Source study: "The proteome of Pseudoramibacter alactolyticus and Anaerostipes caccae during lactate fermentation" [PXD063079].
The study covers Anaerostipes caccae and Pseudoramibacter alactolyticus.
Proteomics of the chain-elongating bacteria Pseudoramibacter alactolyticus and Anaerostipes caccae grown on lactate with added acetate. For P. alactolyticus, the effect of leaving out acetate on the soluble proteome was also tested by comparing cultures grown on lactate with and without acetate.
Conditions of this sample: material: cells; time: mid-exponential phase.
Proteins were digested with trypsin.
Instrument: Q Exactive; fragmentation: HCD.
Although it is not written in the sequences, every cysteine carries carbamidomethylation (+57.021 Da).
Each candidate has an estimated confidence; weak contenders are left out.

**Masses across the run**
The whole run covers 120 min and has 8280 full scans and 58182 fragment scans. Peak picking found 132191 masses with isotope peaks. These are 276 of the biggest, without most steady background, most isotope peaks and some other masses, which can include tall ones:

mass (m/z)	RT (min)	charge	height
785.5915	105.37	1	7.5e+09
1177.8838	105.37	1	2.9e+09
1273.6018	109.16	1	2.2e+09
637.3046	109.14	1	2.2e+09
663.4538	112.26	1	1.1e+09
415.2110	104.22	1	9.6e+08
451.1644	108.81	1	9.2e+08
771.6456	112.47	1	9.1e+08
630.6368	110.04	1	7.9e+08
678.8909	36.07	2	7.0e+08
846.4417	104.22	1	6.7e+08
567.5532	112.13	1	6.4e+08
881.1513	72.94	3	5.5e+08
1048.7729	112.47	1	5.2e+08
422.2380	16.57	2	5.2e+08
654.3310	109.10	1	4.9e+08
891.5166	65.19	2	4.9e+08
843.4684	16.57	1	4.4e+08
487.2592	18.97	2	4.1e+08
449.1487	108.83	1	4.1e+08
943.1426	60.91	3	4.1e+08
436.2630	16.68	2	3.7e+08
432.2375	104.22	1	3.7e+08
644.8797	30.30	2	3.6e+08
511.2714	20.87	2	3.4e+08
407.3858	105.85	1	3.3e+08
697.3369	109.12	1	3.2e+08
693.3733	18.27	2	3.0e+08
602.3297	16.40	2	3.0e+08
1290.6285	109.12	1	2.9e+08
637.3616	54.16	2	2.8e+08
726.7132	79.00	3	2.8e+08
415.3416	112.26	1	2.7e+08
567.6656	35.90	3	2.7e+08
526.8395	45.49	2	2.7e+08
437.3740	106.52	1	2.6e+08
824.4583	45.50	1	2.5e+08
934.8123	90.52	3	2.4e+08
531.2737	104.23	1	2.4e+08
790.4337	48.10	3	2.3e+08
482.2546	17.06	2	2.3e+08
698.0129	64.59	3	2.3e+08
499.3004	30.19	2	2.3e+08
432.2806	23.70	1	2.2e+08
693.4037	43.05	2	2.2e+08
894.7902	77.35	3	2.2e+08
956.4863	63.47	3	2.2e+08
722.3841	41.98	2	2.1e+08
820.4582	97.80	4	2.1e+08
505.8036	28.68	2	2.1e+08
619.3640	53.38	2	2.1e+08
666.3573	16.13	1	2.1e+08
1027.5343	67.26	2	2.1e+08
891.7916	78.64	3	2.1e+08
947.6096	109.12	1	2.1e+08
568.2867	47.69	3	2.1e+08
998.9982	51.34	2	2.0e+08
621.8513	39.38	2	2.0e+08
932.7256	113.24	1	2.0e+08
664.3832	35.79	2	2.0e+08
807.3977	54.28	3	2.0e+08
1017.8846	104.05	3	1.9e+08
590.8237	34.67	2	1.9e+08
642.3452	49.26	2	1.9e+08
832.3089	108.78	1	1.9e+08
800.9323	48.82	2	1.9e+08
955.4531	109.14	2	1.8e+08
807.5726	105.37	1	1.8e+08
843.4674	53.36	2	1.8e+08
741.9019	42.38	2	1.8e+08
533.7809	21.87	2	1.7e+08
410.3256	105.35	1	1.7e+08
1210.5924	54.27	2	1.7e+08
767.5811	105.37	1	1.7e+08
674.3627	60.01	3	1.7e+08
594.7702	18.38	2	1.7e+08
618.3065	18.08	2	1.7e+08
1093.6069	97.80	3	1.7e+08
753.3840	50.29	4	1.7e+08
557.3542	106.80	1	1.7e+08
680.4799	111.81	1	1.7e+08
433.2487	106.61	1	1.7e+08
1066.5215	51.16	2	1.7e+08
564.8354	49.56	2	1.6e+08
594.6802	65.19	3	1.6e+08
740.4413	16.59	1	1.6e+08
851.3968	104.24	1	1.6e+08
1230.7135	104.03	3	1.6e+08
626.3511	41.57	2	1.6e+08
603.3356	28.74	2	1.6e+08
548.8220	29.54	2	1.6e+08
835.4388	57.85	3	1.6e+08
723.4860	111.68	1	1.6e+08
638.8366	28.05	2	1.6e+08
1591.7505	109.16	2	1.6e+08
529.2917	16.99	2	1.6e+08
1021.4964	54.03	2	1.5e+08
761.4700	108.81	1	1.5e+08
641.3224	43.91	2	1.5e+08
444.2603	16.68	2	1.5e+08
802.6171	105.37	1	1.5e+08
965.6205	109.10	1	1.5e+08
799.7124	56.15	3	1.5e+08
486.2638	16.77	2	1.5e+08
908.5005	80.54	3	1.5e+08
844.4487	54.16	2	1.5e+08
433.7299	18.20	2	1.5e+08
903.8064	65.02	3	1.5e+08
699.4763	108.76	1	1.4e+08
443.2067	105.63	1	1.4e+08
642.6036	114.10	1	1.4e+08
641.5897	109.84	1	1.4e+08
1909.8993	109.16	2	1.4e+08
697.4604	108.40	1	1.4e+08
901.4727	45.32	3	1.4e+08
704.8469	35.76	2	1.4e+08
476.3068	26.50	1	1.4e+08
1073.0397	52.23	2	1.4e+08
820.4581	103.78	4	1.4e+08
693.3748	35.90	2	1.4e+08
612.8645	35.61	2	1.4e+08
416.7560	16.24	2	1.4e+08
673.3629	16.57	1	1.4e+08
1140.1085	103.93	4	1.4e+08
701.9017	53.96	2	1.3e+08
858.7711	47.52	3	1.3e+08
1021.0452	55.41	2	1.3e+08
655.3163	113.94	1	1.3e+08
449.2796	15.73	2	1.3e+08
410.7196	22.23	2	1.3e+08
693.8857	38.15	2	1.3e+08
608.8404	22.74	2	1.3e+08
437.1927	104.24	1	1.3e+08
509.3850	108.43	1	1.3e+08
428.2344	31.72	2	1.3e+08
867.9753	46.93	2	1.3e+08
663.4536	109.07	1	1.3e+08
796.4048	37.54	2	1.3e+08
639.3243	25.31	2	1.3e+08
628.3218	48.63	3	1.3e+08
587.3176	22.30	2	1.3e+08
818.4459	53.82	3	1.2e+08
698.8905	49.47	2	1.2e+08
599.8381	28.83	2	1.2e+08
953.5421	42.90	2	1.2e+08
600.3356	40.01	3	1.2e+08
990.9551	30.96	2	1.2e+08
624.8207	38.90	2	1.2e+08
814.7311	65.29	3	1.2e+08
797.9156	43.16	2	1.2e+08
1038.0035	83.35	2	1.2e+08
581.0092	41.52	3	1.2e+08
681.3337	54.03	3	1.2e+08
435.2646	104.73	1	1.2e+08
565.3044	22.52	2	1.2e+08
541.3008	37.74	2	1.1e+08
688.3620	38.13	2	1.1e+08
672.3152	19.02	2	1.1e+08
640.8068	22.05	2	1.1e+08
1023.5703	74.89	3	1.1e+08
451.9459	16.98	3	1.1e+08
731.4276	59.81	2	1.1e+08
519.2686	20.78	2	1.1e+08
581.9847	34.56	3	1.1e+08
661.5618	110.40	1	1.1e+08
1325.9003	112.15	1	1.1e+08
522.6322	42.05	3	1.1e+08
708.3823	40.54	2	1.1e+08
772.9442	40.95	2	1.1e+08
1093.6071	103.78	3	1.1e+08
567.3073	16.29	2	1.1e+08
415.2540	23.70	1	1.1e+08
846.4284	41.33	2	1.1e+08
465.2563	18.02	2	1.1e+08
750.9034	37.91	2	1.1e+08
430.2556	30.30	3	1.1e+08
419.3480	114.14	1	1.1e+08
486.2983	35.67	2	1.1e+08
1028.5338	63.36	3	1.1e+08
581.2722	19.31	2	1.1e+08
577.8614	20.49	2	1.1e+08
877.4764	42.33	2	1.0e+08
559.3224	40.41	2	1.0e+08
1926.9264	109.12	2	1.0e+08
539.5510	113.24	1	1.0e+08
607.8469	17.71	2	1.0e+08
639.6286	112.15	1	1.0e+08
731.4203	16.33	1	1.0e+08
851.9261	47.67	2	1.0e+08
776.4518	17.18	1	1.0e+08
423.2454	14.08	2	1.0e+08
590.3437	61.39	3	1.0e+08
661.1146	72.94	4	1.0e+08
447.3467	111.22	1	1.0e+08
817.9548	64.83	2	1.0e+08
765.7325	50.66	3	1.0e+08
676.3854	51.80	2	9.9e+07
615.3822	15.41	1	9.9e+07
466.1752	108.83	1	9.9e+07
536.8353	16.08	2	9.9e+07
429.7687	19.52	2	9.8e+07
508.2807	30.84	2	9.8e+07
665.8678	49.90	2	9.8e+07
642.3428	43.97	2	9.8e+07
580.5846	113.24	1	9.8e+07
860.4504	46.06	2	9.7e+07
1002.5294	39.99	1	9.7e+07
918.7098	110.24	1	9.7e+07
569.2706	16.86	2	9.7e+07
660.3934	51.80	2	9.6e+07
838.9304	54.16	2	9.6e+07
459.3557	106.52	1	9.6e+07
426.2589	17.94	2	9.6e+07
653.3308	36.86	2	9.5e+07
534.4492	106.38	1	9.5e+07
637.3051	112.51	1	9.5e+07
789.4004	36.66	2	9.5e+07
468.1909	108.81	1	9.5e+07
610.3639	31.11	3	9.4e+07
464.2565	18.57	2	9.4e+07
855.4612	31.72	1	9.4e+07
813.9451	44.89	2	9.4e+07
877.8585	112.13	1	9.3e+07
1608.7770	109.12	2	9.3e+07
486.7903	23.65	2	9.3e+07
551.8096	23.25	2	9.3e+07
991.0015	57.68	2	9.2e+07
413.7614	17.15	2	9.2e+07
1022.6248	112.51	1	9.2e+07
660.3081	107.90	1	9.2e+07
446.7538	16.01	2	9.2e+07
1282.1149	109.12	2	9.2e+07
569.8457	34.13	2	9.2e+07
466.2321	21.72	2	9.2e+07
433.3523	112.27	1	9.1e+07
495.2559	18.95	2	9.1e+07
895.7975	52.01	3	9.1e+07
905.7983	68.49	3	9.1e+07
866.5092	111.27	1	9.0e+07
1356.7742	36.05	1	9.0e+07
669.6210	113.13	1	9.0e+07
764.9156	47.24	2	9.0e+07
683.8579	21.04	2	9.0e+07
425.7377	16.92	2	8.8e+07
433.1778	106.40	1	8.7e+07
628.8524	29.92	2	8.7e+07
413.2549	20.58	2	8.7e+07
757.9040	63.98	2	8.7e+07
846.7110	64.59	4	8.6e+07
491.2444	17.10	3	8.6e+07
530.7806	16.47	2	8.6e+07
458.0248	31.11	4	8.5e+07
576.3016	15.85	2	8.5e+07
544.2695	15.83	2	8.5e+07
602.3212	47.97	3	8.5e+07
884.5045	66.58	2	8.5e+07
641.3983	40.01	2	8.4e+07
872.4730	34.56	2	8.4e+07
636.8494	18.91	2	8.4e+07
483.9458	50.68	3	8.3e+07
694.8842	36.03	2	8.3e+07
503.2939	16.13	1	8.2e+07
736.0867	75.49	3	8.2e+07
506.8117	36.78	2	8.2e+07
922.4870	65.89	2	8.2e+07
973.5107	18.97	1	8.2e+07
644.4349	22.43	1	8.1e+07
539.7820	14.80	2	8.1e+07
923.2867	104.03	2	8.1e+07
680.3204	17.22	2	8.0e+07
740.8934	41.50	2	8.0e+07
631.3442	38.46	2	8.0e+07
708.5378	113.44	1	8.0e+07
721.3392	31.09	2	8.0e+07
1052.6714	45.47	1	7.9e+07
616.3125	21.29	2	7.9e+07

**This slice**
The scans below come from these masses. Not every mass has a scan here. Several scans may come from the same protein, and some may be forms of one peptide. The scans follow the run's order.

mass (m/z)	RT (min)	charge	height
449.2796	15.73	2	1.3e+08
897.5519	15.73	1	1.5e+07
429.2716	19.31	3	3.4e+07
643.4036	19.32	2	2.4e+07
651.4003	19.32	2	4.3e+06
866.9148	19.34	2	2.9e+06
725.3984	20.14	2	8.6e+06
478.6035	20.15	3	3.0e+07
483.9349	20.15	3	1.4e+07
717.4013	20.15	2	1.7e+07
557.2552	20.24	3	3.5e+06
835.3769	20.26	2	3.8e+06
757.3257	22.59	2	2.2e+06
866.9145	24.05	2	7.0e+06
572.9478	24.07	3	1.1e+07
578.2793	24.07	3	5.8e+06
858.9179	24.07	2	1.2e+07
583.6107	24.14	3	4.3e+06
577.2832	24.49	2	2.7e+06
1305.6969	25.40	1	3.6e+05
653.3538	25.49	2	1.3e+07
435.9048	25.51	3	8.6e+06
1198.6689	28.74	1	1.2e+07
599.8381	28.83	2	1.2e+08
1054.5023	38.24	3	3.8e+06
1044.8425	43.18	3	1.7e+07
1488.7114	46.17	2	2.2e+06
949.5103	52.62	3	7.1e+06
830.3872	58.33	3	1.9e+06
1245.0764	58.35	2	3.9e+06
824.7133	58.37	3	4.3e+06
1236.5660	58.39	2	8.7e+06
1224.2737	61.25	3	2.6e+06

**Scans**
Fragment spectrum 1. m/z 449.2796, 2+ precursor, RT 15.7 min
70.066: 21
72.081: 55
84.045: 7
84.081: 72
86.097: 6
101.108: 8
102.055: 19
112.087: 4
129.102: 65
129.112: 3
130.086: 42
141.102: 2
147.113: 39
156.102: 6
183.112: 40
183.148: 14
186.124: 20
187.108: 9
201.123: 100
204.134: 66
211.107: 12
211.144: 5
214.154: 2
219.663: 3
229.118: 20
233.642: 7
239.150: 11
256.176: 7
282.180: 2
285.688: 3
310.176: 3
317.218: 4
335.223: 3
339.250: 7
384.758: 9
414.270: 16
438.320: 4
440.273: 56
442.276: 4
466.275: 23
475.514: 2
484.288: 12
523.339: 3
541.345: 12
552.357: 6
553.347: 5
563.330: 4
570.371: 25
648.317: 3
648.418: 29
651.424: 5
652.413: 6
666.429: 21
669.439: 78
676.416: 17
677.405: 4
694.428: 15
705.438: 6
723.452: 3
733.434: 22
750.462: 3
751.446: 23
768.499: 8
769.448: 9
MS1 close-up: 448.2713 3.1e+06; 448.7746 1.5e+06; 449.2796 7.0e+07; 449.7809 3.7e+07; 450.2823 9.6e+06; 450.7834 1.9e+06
Putative peptide: EVVRPIGK, 99%
Assigned peaks: 70.066: imm. P; 72.081: imm. V; 84.045: imm. E-H2O; 84.081: imm. K-NH3; 86.097: imm. L/I; 101.108: imm. K; 102.055: a1; 112.087: imm. R-NH3; 129.102: y1-H2O; 129.112: imm. R; 130.086: y1-NH3; 147.113: y1; 183.148: int. PI-CO; 186.124: y2-H2O; 187.108: y2-NH3; 201.123: a2; 204.134: y2; 211.107: b2-H2O; 211.144: int. PI; 229.118: b2; 233.642: b4-H2O++; 256.176: int. VR; 285.688: y5++; 310.176: b3-H2O; 317.218: y3; 335.223: y6++; 384.758: y7++; 414.270: y4; 440.273: precursor-H2O++; 466.275: b4-H2O; 484.288: b4; 553.347: y5-NH3; 563.330: b5-H2O; 570.371: y5; 652.413: y6-NH3; 666.429: a6; 669.439: y6; 676.416: b6-H2O; 694.428: b6; 723.452: a7; 733.434: b7-H2O; 751.446: b7

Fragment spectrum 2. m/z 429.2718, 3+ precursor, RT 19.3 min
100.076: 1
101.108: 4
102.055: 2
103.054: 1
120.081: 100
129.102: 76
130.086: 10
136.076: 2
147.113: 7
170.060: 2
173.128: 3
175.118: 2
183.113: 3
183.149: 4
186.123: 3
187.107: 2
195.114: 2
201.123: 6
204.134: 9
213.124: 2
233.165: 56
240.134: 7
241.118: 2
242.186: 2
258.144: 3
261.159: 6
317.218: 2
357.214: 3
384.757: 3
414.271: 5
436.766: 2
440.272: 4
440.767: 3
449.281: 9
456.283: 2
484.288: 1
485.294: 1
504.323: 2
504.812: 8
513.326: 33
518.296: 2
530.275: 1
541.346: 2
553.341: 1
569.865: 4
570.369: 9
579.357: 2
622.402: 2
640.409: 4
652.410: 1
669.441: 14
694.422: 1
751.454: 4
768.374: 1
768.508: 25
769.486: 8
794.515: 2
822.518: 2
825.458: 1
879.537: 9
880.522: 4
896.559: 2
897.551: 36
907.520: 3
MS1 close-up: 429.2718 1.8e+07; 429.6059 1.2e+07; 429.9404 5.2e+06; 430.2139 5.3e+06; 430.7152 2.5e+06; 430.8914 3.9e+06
Relative to scan 1, this peptide measures about 388.25 Da heavier. Recurring here: scan 1's y1, y2, y3, y4, y5, y6 and y7++.
Putative peptide: FIKEVVRPIGK, 99%
Assigned peaks: 101.108: imm. K; 102.055: imm. E; 120.081: imm. F; 129.102: y1-H2O; 130.086: y1-NH3; 147.113: y1; 186.123: b3-H2O++; 187.107: y2-NH3; 204.134: y2; 233.165: a2; 240.134: int. KE-H2O; 242.186: int. IK; 258.144: int. KE; 261.159: b2; 317.218: y3; 357.214: int. KEV; 384.757: y7++; 414.271: y4; 440.272: y8-H2O++; 440.767: y8-NH3++; 449.281: y8++; 456.283: int. KEVV; 484.288: int. EVVR; 485.294: b8++; 504.323: y9-H2O++; 504.812: y9-NH3++; 513.326: y9++; 518.296: b4; 553.341: y5-NH3; 569.865: y10++; 570.369: y5; 652.410: y6-NH3; 669.441: y6; 768.508: y7; 879.537: y8-H2O; 880.522: y8-NH3; 897.551: y8

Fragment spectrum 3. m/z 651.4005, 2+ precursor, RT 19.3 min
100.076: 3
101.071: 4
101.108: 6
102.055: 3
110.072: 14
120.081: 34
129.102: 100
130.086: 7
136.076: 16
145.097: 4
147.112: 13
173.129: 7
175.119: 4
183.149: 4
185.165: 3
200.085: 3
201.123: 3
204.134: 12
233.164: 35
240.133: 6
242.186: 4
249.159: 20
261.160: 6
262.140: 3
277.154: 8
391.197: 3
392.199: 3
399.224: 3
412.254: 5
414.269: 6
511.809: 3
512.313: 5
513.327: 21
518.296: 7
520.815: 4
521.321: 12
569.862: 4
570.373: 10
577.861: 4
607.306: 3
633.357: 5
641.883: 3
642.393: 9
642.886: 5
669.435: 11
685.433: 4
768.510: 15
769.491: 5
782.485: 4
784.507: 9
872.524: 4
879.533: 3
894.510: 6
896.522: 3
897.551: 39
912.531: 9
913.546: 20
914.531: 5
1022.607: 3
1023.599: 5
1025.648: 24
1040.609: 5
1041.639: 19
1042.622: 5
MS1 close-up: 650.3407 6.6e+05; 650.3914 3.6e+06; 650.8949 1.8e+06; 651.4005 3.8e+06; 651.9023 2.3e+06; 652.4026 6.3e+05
Putative peptide: no reliable match

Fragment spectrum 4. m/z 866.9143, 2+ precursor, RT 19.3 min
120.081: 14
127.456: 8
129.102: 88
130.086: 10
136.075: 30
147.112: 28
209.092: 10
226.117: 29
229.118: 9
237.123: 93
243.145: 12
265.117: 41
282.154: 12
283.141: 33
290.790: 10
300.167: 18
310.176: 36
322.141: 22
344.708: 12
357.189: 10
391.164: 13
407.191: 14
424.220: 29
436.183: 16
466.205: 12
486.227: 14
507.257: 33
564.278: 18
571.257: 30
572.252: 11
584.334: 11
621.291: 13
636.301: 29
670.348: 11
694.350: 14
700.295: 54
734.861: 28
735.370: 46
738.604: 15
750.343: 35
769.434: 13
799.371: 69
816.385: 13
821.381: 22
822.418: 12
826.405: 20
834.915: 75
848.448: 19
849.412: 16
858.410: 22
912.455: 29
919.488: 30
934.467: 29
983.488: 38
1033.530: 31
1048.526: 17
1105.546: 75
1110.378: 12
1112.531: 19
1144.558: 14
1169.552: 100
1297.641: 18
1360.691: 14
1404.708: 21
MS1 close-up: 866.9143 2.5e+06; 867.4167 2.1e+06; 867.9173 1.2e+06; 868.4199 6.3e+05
Putative peptide: TYGNKGEAIVEM[+15.9949]NYK, 99%
Assigned peaks: 129.102: y1-H2O; 130.086: y1-NH3; 136.075: imm. Y; 147.112: y1; 229.118: int. VE; 237.123: a2; 243.145: int. NK; 265.117: b2; 300.167: int. GNK; 310.176: y2; 322.141: b3; 357.189: int. GNKG; 407.191: y3-NH3; 424.220: y3; 436.183: b4; 507.257: y4-CH4SO; 564.278: b5; 571.257: y4; 621.291: b6; 636.301: y5-CH4SO; 700.295: y5; 734.861: y13++; 735.370: y6-CH4SO; 750.343: b7; 799.371: y6; 816.385: y14++; 821.381: b8; 834.915: precursor-CH4SO++; 848.448: y7-CH4SO; 858.410: precursor-NH3++; 912.455: y7; 919.488: y8-CH4SO; 934.467: b9; 983.488: y8; 1033.530: b10; 1048.526: y9-CH4SO; 1112.531: y9; 1144.558: b11-H2O; 1169.552: y10; 1297.641: y11; 1404.708: y13-CH4SO

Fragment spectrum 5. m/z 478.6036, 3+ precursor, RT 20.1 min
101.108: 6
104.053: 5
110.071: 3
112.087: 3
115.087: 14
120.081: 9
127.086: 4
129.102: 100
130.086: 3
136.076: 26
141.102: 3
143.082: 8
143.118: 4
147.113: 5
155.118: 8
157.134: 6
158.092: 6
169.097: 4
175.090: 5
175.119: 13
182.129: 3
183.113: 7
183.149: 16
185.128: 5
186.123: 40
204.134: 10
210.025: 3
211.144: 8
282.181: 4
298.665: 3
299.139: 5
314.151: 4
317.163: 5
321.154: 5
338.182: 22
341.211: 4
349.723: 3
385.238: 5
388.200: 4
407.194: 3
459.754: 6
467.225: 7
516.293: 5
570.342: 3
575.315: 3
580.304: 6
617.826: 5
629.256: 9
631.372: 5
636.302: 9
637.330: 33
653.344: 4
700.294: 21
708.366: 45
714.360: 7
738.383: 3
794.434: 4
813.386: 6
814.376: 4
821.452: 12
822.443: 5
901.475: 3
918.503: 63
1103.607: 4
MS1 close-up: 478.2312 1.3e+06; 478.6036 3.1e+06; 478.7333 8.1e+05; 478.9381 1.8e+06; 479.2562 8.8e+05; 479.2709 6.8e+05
Putative peptide: KAMGKPLAGLEYR, 99%
Assigned peaks: 101.108: a1; 104.053: imm. M; 112.087: imm. R-NH3; 136.076: imm. Y; 157.134: int. LA-CO; 158.092: y1-NH3; 175.119: y1; 182.129: b2-H2O; 183.113: b2-NH3; 183.149: int. PL-CO; 185.128: int. LA; 186.123: int. GK; 211.144: int. PL; 282.181: int. PLA; 298.665: b6-NH3++; 314.151: b3-NH3; 317.163: int. MGK; 321.154: y2-NH3; 338.182: y2; 388.200: b4; 459.754: y8++; 467.225: y3; 516.293: b5; 580.304: y4; 617.826: y11++; 637.330: y5; 653.344: y12++; 708.366: y6; 821.452: y7; 901.475: y8-NH3; 918.503: y8; 1103.607: y10

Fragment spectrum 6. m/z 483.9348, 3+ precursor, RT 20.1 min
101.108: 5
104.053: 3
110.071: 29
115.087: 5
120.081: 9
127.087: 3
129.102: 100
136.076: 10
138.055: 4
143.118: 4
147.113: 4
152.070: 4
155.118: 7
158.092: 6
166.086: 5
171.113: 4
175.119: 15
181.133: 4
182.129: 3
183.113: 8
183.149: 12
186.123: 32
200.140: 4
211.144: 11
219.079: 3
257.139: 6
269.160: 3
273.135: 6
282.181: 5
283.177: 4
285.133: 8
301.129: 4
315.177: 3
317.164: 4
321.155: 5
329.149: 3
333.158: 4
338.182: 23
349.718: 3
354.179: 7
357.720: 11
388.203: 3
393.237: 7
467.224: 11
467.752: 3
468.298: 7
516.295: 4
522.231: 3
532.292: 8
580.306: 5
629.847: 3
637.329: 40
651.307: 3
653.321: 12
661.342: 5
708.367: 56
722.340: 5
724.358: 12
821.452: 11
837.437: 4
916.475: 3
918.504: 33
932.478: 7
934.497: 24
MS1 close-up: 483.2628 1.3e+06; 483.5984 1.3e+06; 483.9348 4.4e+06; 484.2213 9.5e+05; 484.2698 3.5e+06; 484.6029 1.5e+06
Against scan 5, this peptide measures about 15.99 Da heavier. Recurring here: that scan's y1, y2, y3, y4, y5, y6, y7 and y8. Moved by the same mass: that scan's b5 to 532.292.
Putative peptide: KAM[+15.9949]GKPLAGLEYR, 98%
Assigned peaks: 101.108: a1; 104.053: imm. M; 136.076: imm. Y; 158.092: y1-NH3; 175.119: y1; 182.129: b2-H2O; 183.113: b2-NH3; 200.140: b2; 282.181: int. PLA; 283.177: b3-CH4SO; 315.177: b6++; 321.155: y2-NH3; 333.158: int. M[+15.9949]GK; 338.182: y2; 467.224: y3; 532.292: b5; 580.306: y4; 637.329: y5; 708.367: y6; 821.452: y7; 918.504: y8

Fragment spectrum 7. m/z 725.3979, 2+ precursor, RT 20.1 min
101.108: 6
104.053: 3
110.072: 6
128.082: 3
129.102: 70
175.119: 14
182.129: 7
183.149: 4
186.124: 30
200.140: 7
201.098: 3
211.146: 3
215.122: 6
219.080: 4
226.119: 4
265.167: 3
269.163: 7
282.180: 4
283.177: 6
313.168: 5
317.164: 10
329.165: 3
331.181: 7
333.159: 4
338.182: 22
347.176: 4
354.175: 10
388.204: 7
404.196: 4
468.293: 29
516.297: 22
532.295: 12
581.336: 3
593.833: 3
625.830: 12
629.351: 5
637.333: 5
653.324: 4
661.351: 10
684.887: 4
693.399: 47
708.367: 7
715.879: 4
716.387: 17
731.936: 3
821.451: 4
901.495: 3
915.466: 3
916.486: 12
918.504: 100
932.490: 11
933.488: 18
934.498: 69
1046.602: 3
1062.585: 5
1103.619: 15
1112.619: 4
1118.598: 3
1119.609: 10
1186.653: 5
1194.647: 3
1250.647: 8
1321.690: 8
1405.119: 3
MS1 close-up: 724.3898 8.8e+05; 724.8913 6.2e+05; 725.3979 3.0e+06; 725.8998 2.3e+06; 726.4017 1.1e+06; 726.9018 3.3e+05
The same neutral mass as scan 6, at another charge and at about the same time. The peaks in common include that scan's b2, b5, y1, y2, y5, y6, y7 and y8.
Putative peptide: KAM[+15.9949]GKPLAGLEYR, 99%
Assigned peaks: 101.108: a1; 104.053: imm. M; 175.119: y1; 182.129: b2-H2O; 200.140: b2; 282.180: int. PLA; 283.177: b3-CH4SO; 329.165: b3-H2O; 333.159: int. M[+15.9949]GK; 338.182: y2; 347.176: b3; 404.196: b4; 468.293: b5-CH4SO; 532.295: b5; 593.833: y11-CH4SO++; 625.830: y11++; 629.351: b6; 637.333: y5; 661.351: y12++; 693.399: precursor-CH4SO++; 708.367: y6; 716.387: precursor-H2O++; 821.451: y7; 918.504: y8; 1046.602: y9; 1103.619: y10; 1112.619: b11; 1186.653: y11-CH4SO; 1250.647: y11; 1321.690: y12

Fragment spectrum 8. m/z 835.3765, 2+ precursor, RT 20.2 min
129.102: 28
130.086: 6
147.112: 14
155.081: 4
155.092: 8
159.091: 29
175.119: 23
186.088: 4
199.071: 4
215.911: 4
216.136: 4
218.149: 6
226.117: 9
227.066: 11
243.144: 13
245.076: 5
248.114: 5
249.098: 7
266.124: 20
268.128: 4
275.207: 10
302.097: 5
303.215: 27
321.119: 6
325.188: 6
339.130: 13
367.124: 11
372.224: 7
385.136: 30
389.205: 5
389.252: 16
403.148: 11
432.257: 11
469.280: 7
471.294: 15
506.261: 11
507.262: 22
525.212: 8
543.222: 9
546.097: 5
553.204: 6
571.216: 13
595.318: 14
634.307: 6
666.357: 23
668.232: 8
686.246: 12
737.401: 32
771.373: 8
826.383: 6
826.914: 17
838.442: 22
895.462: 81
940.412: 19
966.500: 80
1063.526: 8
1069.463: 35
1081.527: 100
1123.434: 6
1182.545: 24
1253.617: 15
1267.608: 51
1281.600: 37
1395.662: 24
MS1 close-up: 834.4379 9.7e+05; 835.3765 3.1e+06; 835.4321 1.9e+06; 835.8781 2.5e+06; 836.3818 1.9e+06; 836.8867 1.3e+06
Putative peptide: EDGTWDAGTAAYEKR, 99%
Assigned peaks: 159.091: imm. W; 175.119: y1; 227.066: b2-H2O; 245.076: b2; 302.097: b3; 303.215: y2; 385.136: b4-H2O; 403.148: b4; 432.257: y3; 571.216: b5-H2O; 595.318: y4; 634.307: y11++; 666.357: y5; 686.246: b6-H2O; 737.401: y6; 838.442: y7; 895.462: y8; 966.500: y9; 1063.526: y10-H2O; 1081.527: y10; 1267.608: y11

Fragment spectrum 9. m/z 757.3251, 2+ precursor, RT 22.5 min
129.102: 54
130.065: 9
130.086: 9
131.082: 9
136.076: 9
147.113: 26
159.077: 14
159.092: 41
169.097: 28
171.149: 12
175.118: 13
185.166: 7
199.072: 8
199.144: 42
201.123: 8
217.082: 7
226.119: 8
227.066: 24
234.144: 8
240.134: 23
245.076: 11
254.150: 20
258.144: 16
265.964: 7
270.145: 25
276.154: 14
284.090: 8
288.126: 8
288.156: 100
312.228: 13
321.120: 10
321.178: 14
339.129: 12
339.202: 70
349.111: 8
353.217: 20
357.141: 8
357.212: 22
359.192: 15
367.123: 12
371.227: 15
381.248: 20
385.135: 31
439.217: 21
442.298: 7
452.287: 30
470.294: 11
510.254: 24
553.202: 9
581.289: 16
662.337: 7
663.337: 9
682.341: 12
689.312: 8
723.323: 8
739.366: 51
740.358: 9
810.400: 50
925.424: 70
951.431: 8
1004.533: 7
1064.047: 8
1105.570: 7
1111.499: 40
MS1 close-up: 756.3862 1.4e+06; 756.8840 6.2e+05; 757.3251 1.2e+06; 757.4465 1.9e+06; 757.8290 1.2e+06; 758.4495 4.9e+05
Relative to scan 8, the neutral mass is about 156.10 Da lighter. The peaks in common include scan 8's b2. Shifted by that mass: scan 8's y2 to 147.113 (y1 here), y3 to 276.154 (y2 here), y4 to 439.217 (y3 here), y5 to 510.254 (y4 here), y6 to 581.289 (y5 here).
Putative peptide: EDGTWDAGTAAYEK, 99%
Assigned peaks: 129.102: y1-H2O; 130.086: y1-NH3; 136.076: imm. Y; 147.113: y1; 159.092: imm. W; 217.082: a2; 227.066: b2-H2O; 245.076: b2; 258.144: y2-H2O; 276.154: y2; 284.090: b3-H2O; 385.135: b4-H2O; 439.217: y3; 510.254: y4; 581.289: y5; 682.341: y6; 739.366: y7; 810.400: y8; 925.424: y9; 1111.499: y10

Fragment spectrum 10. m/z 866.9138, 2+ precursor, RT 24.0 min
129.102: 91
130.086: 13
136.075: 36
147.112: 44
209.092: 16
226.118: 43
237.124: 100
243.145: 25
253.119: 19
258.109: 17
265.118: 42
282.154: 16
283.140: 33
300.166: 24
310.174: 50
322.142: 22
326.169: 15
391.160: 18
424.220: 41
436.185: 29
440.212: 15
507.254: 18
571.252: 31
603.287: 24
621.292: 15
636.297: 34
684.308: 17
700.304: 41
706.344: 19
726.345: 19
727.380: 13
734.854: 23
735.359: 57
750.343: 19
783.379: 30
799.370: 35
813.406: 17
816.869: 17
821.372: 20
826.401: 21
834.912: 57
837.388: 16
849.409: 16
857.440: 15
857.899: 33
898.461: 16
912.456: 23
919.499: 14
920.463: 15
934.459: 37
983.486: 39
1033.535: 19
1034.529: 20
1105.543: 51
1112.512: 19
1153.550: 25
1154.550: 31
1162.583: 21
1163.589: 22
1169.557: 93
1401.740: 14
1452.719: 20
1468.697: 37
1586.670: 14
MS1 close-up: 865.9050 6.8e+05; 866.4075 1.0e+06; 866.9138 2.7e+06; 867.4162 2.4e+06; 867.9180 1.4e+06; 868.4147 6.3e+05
The same precursor as scan 4, but 5 min later. Shared peaks include scan 4's y4, y5, y6, y7, y8, y9, y10 and y13++.
Putative peptide: TYGNKGEAIVEM[+15.9949]NYK, 99%
Assigned peaks: 129.102: y1-H2O; 130.086: y1-NH3; 136.075: imm. Y; 147.112: y1; 237.124: a2; 243.145: int. NK; 258.109: int. GEA; 265.118: b2; 300.166: int. GNK; 310.174: y2; 322.142: b3; 424.220: y3; 436.185: b4; 507.254: y4-CH4SO; 571.252: y4; 603.287: b6-H2O; 621.292: b6; 636.297: y5-CH4SO; 700.304: y5; 706.344: y12++; 726.345: y13-NH3++; 734.854: y13++; 750.343: b7; 799.370: y6; 821.372: b8; 834.912: precursor-CH4SO++; 857.899: precursor-H2O++; 912.456: y7; 934.459: b9; 983.486: y8; 1033.535: b10; 1112.512: y9; 1162.583: b11; 1163.589: b11 iso1; 1169.557: y10; 1468.697: y13

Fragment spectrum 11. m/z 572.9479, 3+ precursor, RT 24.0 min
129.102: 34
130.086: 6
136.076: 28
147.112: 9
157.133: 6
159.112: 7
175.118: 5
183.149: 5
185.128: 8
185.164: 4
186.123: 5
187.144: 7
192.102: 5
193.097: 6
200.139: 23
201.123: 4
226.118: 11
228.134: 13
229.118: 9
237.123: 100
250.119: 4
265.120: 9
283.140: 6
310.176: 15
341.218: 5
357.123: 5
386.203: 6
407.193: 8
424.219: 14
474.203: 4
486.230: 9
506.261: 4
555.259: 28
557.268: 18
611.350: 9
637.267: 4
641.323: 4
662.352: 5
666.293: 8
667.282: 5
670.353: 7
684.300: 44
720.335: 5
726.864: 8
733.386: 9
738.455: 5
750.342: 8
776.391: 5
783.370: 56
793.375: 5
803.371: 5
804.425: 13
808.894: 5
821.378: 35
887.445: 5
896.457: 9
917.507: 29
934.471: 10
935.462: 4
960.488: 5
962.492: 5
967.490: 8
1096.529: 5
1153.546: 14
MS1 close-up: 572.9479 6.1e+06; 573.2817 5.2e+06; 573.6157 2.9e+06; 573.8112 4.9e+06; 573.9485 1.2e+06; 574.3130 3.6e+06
Against scan 10, this peptide measures about 15.99 Da lighter. Recurring here: scan 10's b2, b7, b8, b9, y1, y2 and y3. Shifted by that mass: that scan's y4 to 555.259, y5 to 684.300, y6 to 783.370, y7 to 896.457, y8 to 967.490.
Putative peptide: TYGNKGEAIVEMNYK, 99%
Assigned peaks: 129.102: y1-H2O; 130.086: y1-NH3; 136.076: imm. Y; 147.112: y1; 157.133: int. AI-CO; 185.128: int. AI; 186.123: int. KG; 201.123: int. VE-CO; 229.118: int. VE; 237.123: a2; 265.120: b2; 310.176: y2; 386.203: int. KGEA; 407.193: y3-NH3; 424.219: y3; 474.203: int. VEMN; 555.259: y4; 641.323: y11++; 666.293: y5-H2O; 667.282: y5-NH3; 684.300: y5; 726.864: y13++; 750.342: b7; 783.370: y6; 803.371: b8-H2O; 821.378: b8; 896.457: y7; 934.471: b9; 967.490: y8; 1096.529: y9; 1153.546: y10

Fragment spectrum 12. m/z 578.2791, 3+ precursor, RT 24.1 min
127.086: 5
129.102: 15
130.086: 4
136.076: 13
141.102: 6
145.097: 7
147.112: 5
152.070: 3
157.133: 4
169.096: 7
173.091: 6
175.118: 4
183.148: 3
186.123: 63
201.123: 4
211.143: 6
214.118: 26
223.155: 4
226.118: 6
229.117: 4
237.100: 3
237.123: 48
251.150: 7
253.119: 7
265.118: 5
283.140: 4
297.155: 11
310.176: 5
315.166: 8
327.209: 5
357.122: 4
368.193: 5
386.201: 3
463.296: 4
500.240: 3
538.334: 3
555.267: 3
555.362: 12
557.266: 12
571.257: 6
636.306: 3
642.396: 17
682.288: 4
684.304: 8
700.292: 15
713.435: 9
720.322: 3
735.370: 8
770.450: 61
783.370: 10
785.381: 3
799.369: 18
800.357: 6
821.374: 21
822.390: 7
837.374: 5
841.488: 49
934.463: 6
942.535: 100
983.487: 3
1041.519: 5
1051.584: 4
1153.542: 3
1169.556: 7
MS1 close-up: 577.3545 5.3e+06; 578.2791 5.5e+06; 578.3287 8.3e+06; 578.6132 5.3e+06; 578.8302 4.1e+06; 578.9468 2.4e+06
The same neutral mass as scan 4, in a different charge state, but 5 min later. Recurring here: scan 4's b9, y1, y2, y4, y5, y6, y8 and y10.
Putative peptide: TYGNKGEAIVEM[+15.9949]NYK, 99%
Assigned peaks: 129.102: y1-H2O; 130.086: y1-NH3; 136.076: imm. Y; 147.112: y1; 237.123: a2; 265.118: b2; 297.155: int. KGE-H2O; 310.176: y2; 315.166: int. KGE; 386.201: int. KGEA; 571.257: y4; 682.288: y5-H2O; 700.292: y5; 735.370: y6-CH4SO; 799.369: y6; 821.374: b8; 934.463: b9; 983.487: y8; 1169.556: y10

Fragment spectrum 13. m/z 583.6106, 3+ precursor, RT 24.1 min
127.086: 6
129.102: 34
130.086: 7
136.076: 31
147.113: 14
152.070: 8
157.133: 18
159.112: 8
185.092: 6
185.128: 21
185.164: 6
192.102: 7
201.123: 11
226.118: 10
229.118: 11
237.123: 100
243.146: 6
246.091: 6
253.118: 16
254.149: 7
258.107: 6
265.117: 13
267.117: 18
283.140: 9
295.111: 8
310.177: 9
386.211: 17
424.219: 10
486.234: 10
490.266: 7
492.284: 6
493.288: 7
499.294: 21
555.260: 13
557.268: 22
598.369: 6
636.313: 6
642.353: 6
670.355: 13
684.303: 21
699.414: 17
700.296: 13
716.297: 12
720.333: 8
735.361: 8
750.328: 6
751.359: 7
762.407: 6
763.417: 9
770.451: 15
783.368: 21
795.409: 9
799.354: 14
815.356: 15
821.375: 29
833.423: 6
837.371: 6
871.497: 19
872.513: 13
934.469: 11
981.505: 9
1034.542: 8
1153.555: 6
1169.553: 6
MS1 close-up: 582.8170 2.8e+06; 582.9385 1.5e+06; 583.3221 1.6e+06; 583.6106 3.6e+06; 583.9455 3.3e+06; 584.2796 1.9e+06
Putative peptide: TYGNKGEAIVEM[+31.9898]NYK, 35% / other, 65%
Assigned peaks: 129.102: y1-H2O; 130.086: y1-NH3; 136.076: imm. Y; 147.113: y1; 237.123: a2; 258.107: int. GEA; 265.117: b2; 310.177: y2; 424.219: y3; 716.297: y5; 720.333: b13++; 750.328: b7; 815.356: y6; 821.375: b8; 934.469: b9

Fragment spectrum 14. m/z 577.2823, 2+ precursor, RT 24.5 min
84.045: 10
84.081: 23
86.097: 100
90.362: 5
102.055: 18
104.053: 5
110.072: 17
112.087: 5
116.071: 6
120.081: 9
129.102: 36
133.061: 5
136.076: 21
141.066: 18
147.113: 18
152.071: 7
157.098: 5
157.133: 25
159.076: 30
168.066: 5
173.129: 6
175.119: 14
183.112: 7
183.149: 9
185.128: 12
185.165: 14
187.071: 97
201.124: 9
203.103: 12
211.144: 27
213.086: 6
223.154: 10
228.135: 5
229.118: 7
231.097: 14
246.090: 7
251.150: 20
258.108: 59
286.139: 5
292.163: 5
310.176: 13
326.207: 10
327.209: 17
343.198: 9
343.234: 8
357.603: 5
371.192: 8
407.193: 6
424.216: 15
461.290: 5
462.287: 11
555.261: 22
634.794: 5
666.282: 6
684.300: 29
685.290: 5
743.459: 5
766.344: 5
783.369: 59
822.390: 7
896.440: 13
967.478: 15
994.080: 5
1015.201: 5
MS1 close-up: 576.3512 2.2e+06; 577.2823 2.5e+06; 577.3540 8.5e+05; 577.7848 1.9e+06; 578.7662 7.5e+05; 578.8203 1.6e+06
Against scan 11, the neutral mass is about 563.27 Da lighter. Recurring here: that scan's y1, y2, y3, y4, y5, y6, y7 and y8. Shifted by that mass: that scan's b7 to 187.071 (b2 here), b8 to 258.108 (b3 here), b9 to 371.192 (b4 here).
Putative peptide: GEAIVEMNYK, 99%
Assigned peaks: 84.045: imm. E-H2O; 84.081: imm. K-NH3; 86.097: imm. L/I; 102.055: imm. E; 104.053: imm. M; 129.102: y1-H2O; 136.076: imm. Y; 147.113: y1; 157.133: int. AI-CO; 159.076: a2; 185.128: int. AI; 187.071: b2; 201.124: int. VE-CO; 229.118: int. VE; 246.090: int. MN; 258.108: b3; 292.163: y2-H2O; 310.176: y2; 343.198: a4; 371.192: b4; 407.193: y3-NH3; 424.216: y3; 555.261: y4; 666.282: y5-H2O; 684.300: y5; 766.344: y6-NH3; 783.369: y6; 896.440: y7; 967.478: y8

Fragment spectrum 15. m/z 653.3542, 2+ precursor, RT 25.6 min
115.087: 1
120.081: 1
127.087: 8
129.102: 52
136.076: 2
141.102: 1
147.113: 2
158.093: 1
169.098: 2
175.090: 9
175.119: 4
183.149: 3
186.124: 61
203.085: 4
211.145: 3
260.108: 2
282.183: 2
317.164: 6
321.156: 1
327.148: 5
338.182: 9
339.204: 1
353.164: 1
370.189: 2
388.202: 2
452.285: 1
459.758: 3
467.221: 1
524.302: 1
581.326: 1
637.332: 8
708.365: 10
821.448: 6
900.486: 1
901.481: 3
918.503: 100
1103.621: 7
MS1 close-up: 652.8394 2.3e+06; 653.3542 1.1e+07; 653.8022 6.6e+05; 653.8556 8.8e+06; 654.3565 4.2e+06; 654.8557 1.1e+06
Against scan 5, the neutral mass is about 128.10 Da lighter. Shared peaks include scan 5's y2, y3, y5, y6, y7, y8, y8++ and y10. Moved by the same mass: that scan's b4 to 260.108 (b3 here), b5 to 388.202 (b4 here).
Putative peptide: AMGKPLAGLEYR, 99%
Assigned peaks: 136.076: imm. Y; 158.093: y1-NH3; 175.090: a2; 175.119: y1; 183.149: int. PL-CO; 186.124: int. GK; 203.085: b2; 211.145: int. PL; 260.108: b3; 282.183: int. PLA; 317.164: int. MGK; 321.156: y2-NH3; 338.182: y2; 339.204: int. PLAG; 370.189: b4-H2O; 388.202: b4; 452.285: int. PLAGL; 459.758: y8++; 467.221: y3; 581.326: int. PLAGLE; 637.332: y5; 708.365: y6; 821.448: y7; 900.486: y8-H2O; 901.481: y8-NH3; 918.503: y8; 1103.621: y10

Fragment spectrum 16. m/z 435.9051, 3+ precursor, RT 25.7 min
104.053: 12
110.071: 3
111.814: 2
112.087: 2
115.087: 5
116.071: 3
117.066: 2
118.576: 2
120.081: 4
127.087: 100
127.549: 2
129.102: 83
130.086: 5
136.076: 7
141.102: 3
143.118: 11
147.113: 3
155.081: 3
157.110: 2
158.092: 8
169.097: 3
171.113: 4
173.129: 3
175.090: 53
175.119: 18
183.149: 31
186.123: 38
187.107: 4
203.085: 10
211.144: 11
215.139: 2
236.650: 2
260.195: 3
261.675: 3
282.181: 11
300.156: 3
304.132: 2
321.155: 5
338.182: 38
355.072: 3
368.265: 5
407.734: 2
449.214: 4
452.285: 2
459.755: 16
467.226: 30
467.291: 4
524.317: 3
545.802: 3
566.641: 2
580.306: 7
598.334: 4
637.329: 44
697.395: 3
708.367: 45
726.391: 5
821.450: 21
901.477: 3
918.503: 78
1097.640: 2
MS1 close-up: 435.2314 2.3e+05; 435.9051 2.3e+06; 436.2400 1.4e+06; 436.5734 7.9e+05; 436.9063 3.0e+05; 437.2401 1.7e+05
The same neutral mass as scan 15, at another charge and at about the same time. Shared peaks include that scan's y1, y2, y3, y5, y6, y7, y8 and y8++.
Putative peptide: AMGKPLAGLEYR, 99%
Assigned peaks: 104.053: imm. M; 112.087: imm. R-NH3; 136.076: imm. Y; 143.118: int. GL-CO; 158.092: y1-NH3; 171.113: int. GL; 175.090: a2; 175.119: y1; 183.149: int. PL-CO; 186.123: int. GK; 203.085: b2; 211.144: int. PL; 282.181: int. PLA; 300.156: int. GLE; 321.155: y2-NH3; 338.182: y2; 449.214: y3-H2O; 452.285: int. PLAGL; 459.755: y8++; 467.226: y3; 580.306: y4; 598.334: b6; 637.329: y5; 708.367: y6; 726.391: b8; 821.450: y7; 901.477: y8-NH3; 918.503: y8

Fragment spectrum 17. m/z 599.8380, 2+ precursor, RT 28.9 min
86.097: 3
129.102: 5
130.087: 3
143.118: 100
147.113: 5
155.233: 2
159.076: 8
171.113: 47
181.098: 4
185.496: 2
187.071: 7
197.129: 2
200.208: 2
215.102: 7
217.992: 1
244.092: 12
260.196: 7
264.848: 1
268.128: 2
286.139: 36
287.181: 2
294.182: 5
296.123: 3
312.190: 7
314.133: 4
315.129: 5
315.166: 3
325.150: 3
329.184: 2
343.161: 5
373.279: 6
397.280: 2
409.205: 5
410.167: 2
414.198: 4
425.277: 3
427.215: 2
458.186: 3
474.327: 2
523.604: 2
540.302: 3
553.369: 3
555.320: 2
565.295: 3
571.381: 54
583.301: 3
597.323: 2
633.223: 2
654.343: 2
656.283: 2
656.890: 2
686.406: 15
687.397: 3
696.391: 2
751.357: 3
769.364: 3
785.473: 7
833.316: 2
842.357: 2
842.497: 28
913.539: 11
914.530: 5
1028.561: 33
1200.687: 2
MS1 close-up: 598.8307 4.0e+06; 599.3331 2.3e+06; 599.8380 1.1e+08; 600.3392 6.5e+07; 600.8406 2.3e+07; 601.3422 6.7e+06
Putative peptide: AVDAGVDPTILK, 99%
Assigned peaks: 86.097: imm. L/I; 129.102: y1-H2O; 130.087: y1-NH3; 143.118: a2; 147.113: y1; 159.076: int. DA-CO; 171.113: b2; 187.071: int. DA; 215.102: int. VD; 244.092: int. DAG; 260.196: y2; 268.128: b3-H2O; 286.139: b3; 294.182: int. PTI-H2O; 296.123: int. DPT-H2O; 312.190: int. PTI; 314.133: int. DPT; 343.161: int. VDAG; 373.279: y3; 414.198: b5; 425.277: int. PTIL; 427.215: int. DPTI; 474.327: y4; 553.369: y5-H2O; 571.381: y5; 686.406: y6; 785.473: y7; 842.497: y8; 913.539: y9; 1028.561: y10

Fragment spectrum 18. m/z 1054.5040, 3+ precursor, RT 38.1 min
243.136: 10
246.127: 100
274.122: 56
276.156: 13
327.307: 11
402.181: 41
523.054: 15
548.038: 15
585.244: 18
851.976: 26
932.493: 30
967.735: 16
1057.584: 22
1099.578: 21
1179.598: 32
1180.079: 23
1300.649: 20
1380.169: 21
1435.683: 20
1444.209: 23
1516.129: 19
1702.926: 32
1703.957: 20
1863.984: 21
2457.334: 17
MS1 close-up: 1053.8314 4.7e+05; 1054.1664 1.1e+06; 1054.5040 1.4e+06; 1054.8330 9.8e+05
Putative peptide: CIQCNQCSFVCPHAAIRPVLLTEEEK as its M+2 isotope, 55% / other, 45%
Assigned peaks: 246.127: a2; 274.122: b2; 276.156: y2; 402.181: b3; 851.976: y15++; 1057.584: y9; 1702.926: y15

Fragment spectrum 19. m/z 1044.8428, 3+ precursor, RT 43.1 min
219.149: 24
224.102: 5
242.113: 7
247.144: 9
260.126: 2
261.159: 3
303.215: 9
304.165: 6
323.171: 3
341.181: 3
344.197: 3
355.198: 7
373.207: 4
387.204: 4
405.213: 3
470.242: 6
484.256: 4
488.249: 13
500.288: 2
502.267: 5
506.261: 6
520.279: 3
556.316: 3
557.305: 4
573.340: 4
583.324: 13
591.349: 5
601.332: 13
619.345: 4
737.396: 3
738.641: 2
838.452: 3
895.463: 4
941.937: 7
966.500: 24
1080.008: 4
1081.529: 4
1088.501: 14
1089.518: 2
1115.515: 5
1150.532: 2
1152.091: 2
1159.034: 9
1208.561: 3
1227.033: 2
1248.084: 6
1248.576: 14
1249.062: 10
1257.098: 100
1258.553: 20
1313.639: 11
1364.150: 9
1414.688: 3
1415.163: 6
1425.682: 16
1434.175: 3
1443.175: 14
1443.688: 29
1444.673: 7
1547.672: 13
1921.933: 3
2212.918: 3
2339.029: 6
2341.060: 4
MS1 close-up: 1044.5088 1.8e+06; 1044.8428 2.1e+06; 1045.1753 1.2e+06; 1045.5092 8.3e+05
Putative peptide: FVGTTIPVSAFEGREDGTWDAGTAAYEKR as its M+1 isotope, 99%
Assigned peaks: 219.149: a2; 242.113: int. GTT-H2O; 247.144: b2; 260.126: int. GTT; 303.215: y2; 304.165: b3; 355.198: int. PVSA; 373.207: int. GTTI; 387.204: b4-H2O; 405.213: b4; 488.249: b5-H2O; 502.267: int. PVSAF; 506.261: b5; 591.349: a6; 601.332: b6-H2O; 619.345: b6; 737.396: y6; 838.452: y7; 895.463: y8; 941.937: y17++; 966.500: y9; 1080.008: y19++; 1081.529: y10; 1115.515: y20++; 1150.532: y21-NH3++; 1159.034: y21++; 1208.561: y22++; 1248.084: y23-H2O++; 1248.576: y23-NH3++; 1257.098: y23++; 1313.639: y24++; 1364.150: y25++; 1414.688: y26++; 1415.163: b27++; 1425.682: y13; 1434.175: y27-H2O++; 1443.175: y27++; 1443.688: y27++ iso1

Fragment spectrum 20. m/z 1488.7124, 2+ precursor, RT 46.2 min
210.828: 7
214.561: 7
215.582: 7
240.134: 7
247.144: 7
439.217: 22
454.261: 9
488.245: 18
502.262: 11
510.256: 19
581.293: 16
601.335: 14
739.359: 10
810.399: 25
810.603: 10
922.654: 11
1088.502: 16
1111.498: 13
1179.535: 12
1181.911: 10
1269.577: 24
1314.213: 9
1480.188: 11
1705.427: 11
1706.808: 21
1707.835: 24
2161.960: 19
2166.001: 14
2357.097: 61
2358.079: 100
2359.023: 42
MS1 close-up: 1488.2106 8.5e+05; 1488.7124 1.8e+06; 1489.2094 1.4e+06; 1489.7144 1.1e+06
Putative peptide: FVGTTIPVSAFEGREDGTWDAGTAAYEK as its M+1 isotope, 90%
Assigned peaks: 247.144: b2; 439.217: y3; 488.245: b5-H2O; 502.262: int. PVSAF; 510.256: y4; 581.293: y5; 601.335: b6-H2O; 739.359: y7; 810.399: y8; 1111.498: y10; 1269.577: y12; 1706.808: b16; 2166.001: b20; 2357.097: y22

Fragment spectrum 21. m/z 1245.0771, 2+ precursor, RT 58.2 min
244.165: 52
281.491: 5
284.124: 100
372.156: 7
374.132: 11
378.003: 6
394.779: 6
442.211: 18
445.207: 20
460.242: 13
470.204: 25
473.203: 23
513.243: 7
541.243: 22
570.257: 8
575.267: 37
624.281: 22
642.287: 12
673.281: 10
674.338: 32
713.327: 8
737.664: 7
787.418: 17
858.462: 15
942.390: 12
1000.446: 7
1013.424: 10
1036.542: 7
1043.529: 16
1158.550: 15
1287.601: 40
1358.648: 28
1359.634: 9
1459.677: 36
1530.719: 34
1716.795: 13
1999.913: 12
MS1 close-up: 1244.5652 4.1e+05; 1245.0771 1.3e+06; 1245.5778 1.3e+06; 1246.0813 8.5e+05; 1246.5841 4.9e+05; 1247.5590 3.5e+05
Putative peptide: QFDVPADWATAEDNAAIVDTDPK, 99%
Assigned peaks: 244.165: y2; 284.124: int. PAD; 374.132: b3-NH3; 460.242: y4; 470.204: int. PADW; 473.203: b4-NH3; 570.257: b5-NH3; 575.267: y5; 642.287: int. PADWAT; 674.338: y6; 787.418: y7; 858.462: y8; 942.390: b8-NH3; 1000.446: y19++; 1013.424: b9-NH3; 1043.529: y10; 1158.550: y11; 1287.601: y12; 1358.648: y13; 1459.677: y14; 1530.719: y15; 1716.795: y16; 1999.913: y19

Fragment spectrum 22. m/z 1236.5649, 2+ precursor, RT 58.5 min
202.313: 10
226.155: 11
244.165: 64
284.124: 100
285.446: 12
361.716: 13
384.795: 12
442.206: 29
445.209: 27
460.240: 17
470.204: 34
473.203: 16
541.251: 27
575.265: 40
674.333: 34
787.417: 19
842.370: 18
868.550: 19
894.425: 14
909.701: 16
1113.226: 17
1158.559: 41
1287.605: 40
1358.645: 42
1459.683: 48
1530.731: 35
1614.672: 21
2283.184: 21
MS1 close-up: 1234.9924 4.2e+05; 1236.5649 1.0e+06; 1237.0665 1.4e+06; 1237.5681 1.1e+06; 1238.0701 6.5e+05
Relative to scan 21, the neutral mass is about 17.02 Da lighter. The peaks in common include that scan's y5, y6, y7, y11, y12, y13, y14 and y15.
Putative peptide: [-17.0265]-QFDVPADWATAEDNAAIVDTDPK, 99%
Assigned peaks: 226.155: y2-H2O; 244.165: y2; 284.124: int. PAD; 445.209: a4; 460.240: y4; 470.204: int. PADW; 473.203: b4; 575.265: y5; 674.333: y6; 787.417: y7; 1158.559: y11; 1287.605: y12; 1358.645: y13; 1459.683: y14; 1530.731: y15; 1614.672: b15

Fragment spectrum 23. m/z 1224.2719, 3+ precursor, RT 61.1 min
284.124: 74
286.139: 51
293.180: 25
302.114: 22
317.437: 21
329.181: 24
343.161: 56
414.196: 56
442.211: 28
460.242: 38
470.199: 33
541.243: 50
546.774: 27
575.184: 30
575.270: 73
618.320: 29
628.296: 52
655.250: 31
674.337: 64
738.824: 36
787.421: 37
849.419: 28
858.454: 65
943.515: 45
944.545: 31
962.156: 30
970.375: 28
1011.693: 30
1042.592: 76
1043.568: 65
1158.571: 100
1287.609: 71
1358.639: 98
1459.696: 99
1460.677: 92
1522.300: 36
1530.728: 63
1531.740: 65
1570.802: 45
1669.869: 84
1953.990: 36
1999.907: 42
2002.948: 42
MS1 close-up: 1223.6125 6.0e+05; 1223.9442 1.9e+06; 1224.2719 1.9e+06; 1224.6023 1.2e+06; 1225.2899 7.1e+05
Putative peptide: AVDAGVDPTILKQFDVPADWATAEDNAAIVDTDPK as its M+2 isotope, 90%
Assigned peaks: 284.124: int. PAD; 286.139: b3; 302.114: int. DW; 343.161: int. VDAG; 414.196: b5; 460.242: y4; 541.243: int. PADWA; 575.270: y5; 628.296: b7; 674.337: y6; 787.421: y7; 858.454: y8; 1158.571: y11; 1287.609: y12; 1358.639: y13; 1459.696: y14; 1530.728: y15; 1531.740: y15 iso1; 1570.802: b15; 1669.869: b16; 1999.907: y19

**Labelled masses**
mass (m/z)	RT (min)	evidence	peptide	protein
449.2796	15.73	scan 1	EVVRPIGK	nifJ
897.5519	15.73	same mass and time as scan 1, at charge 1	EVVRPIGK	nifJ
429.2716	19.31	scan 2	FIKEVVRPIGK	nifJ
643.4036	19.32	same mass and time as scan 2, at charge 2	FIKEVVRPIGK	nifJ
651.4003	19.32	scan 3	unknown	-
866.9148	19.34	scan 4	TYGNKGEAIVEM[+15.9949]NYK	nifJ
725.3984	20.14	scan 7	KAM[+15.9949]GKPLAGLEYR	nifJ
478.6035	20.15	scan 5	KAMGKPLAGLEYR	nifJ
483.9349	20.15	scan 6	KAM[+15.9949]GKPLAGLEYR	nifJ
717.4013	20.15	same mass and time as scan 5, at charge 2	KAMGKPLAGLEYR	nifJ
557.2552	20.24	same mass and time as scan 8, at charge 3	EDGTWDAGTAAYEKR	nifJ
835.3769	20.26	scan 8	EDGTWDAGTAAYEKR	nifJ
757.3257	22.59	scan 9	EDGTWDAGTAAYEK	nifJ
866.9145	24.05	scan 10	TYGNKGEAIVEM[+15.9949]NYK	nifJ
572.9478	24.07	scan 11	TYGNKGEAIVEMNYK	nifJ
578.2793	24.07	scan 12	TYGNKGEAIVEM[+15.9949]NYK	nifJ
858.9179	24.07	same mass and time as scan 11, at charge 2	TYGNKGEAIVEMNYK	nifJ
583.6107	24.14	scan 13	TYGNKGEAIVEM[+31.9898]NYK (only a guess)	nifJ, if the peptide is right
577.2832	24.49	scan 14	GEAIVEMNYK	nifJ
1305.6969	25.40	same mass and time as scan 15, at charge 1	AMGKPLAGLEYR	nifJ
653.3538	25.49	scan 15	AMGKPLAGLEYR	nifJ
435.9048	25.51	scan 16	AMGKPLAGLEYR	nifJ
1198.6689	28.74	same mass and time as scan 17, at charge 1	AVDAGVDPTILK	nifJ
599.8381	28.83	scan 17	AVDAGVDPTILK	nifJ
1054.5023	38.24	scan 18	CIQCNQCSFVCPHAAIRPVLLTEEEK as its M+2 isotope (uncertain)	nifJ, if the peptide is right
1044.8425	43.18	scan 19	FVGTTIPVSAFEGREDGTWDAGTAAYEKR as its M+1 isotope	nifJ
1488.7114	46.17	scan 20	FVGTTIPVSAFEGREDGTWDAGTAAYEK as its M+1 isotope	nifJ
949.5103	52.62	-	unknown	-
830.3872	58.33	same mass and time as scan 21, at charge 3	QFDVPADWATAEDNAAIVDTDPK	nifJ
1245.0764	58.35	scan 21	QFDVPADWATAEDNAAIVDTDPK	nifJ
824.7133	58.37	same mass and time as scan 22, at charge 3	[-17.0265]-QFDVPADWATAEDNAAIVDTDPK	nifJ
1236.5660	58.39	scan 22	[-17.0265]-QFDVPADWATAEDNAAIVDTDPK	nifJ
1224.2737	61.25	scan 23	AVDAGVDPTILKQFDVPADWATAEDNAAIVDTDPK as its M+2 isotope	nifJ

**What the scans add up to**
- Scans 1, 2, 4, 5, 6, 7, 8, 9, 10, 11, 12, 14, 15, 16, 17, 19, 20, 21, 22 and 23: 13 peptides of Pyruvate:ferredoxin oxidoreductase (nifJ, E6MEU9). These scans cover residues 593-682 and 732-744 of its 1175 residues. Scans 13 and 18 may belong here too.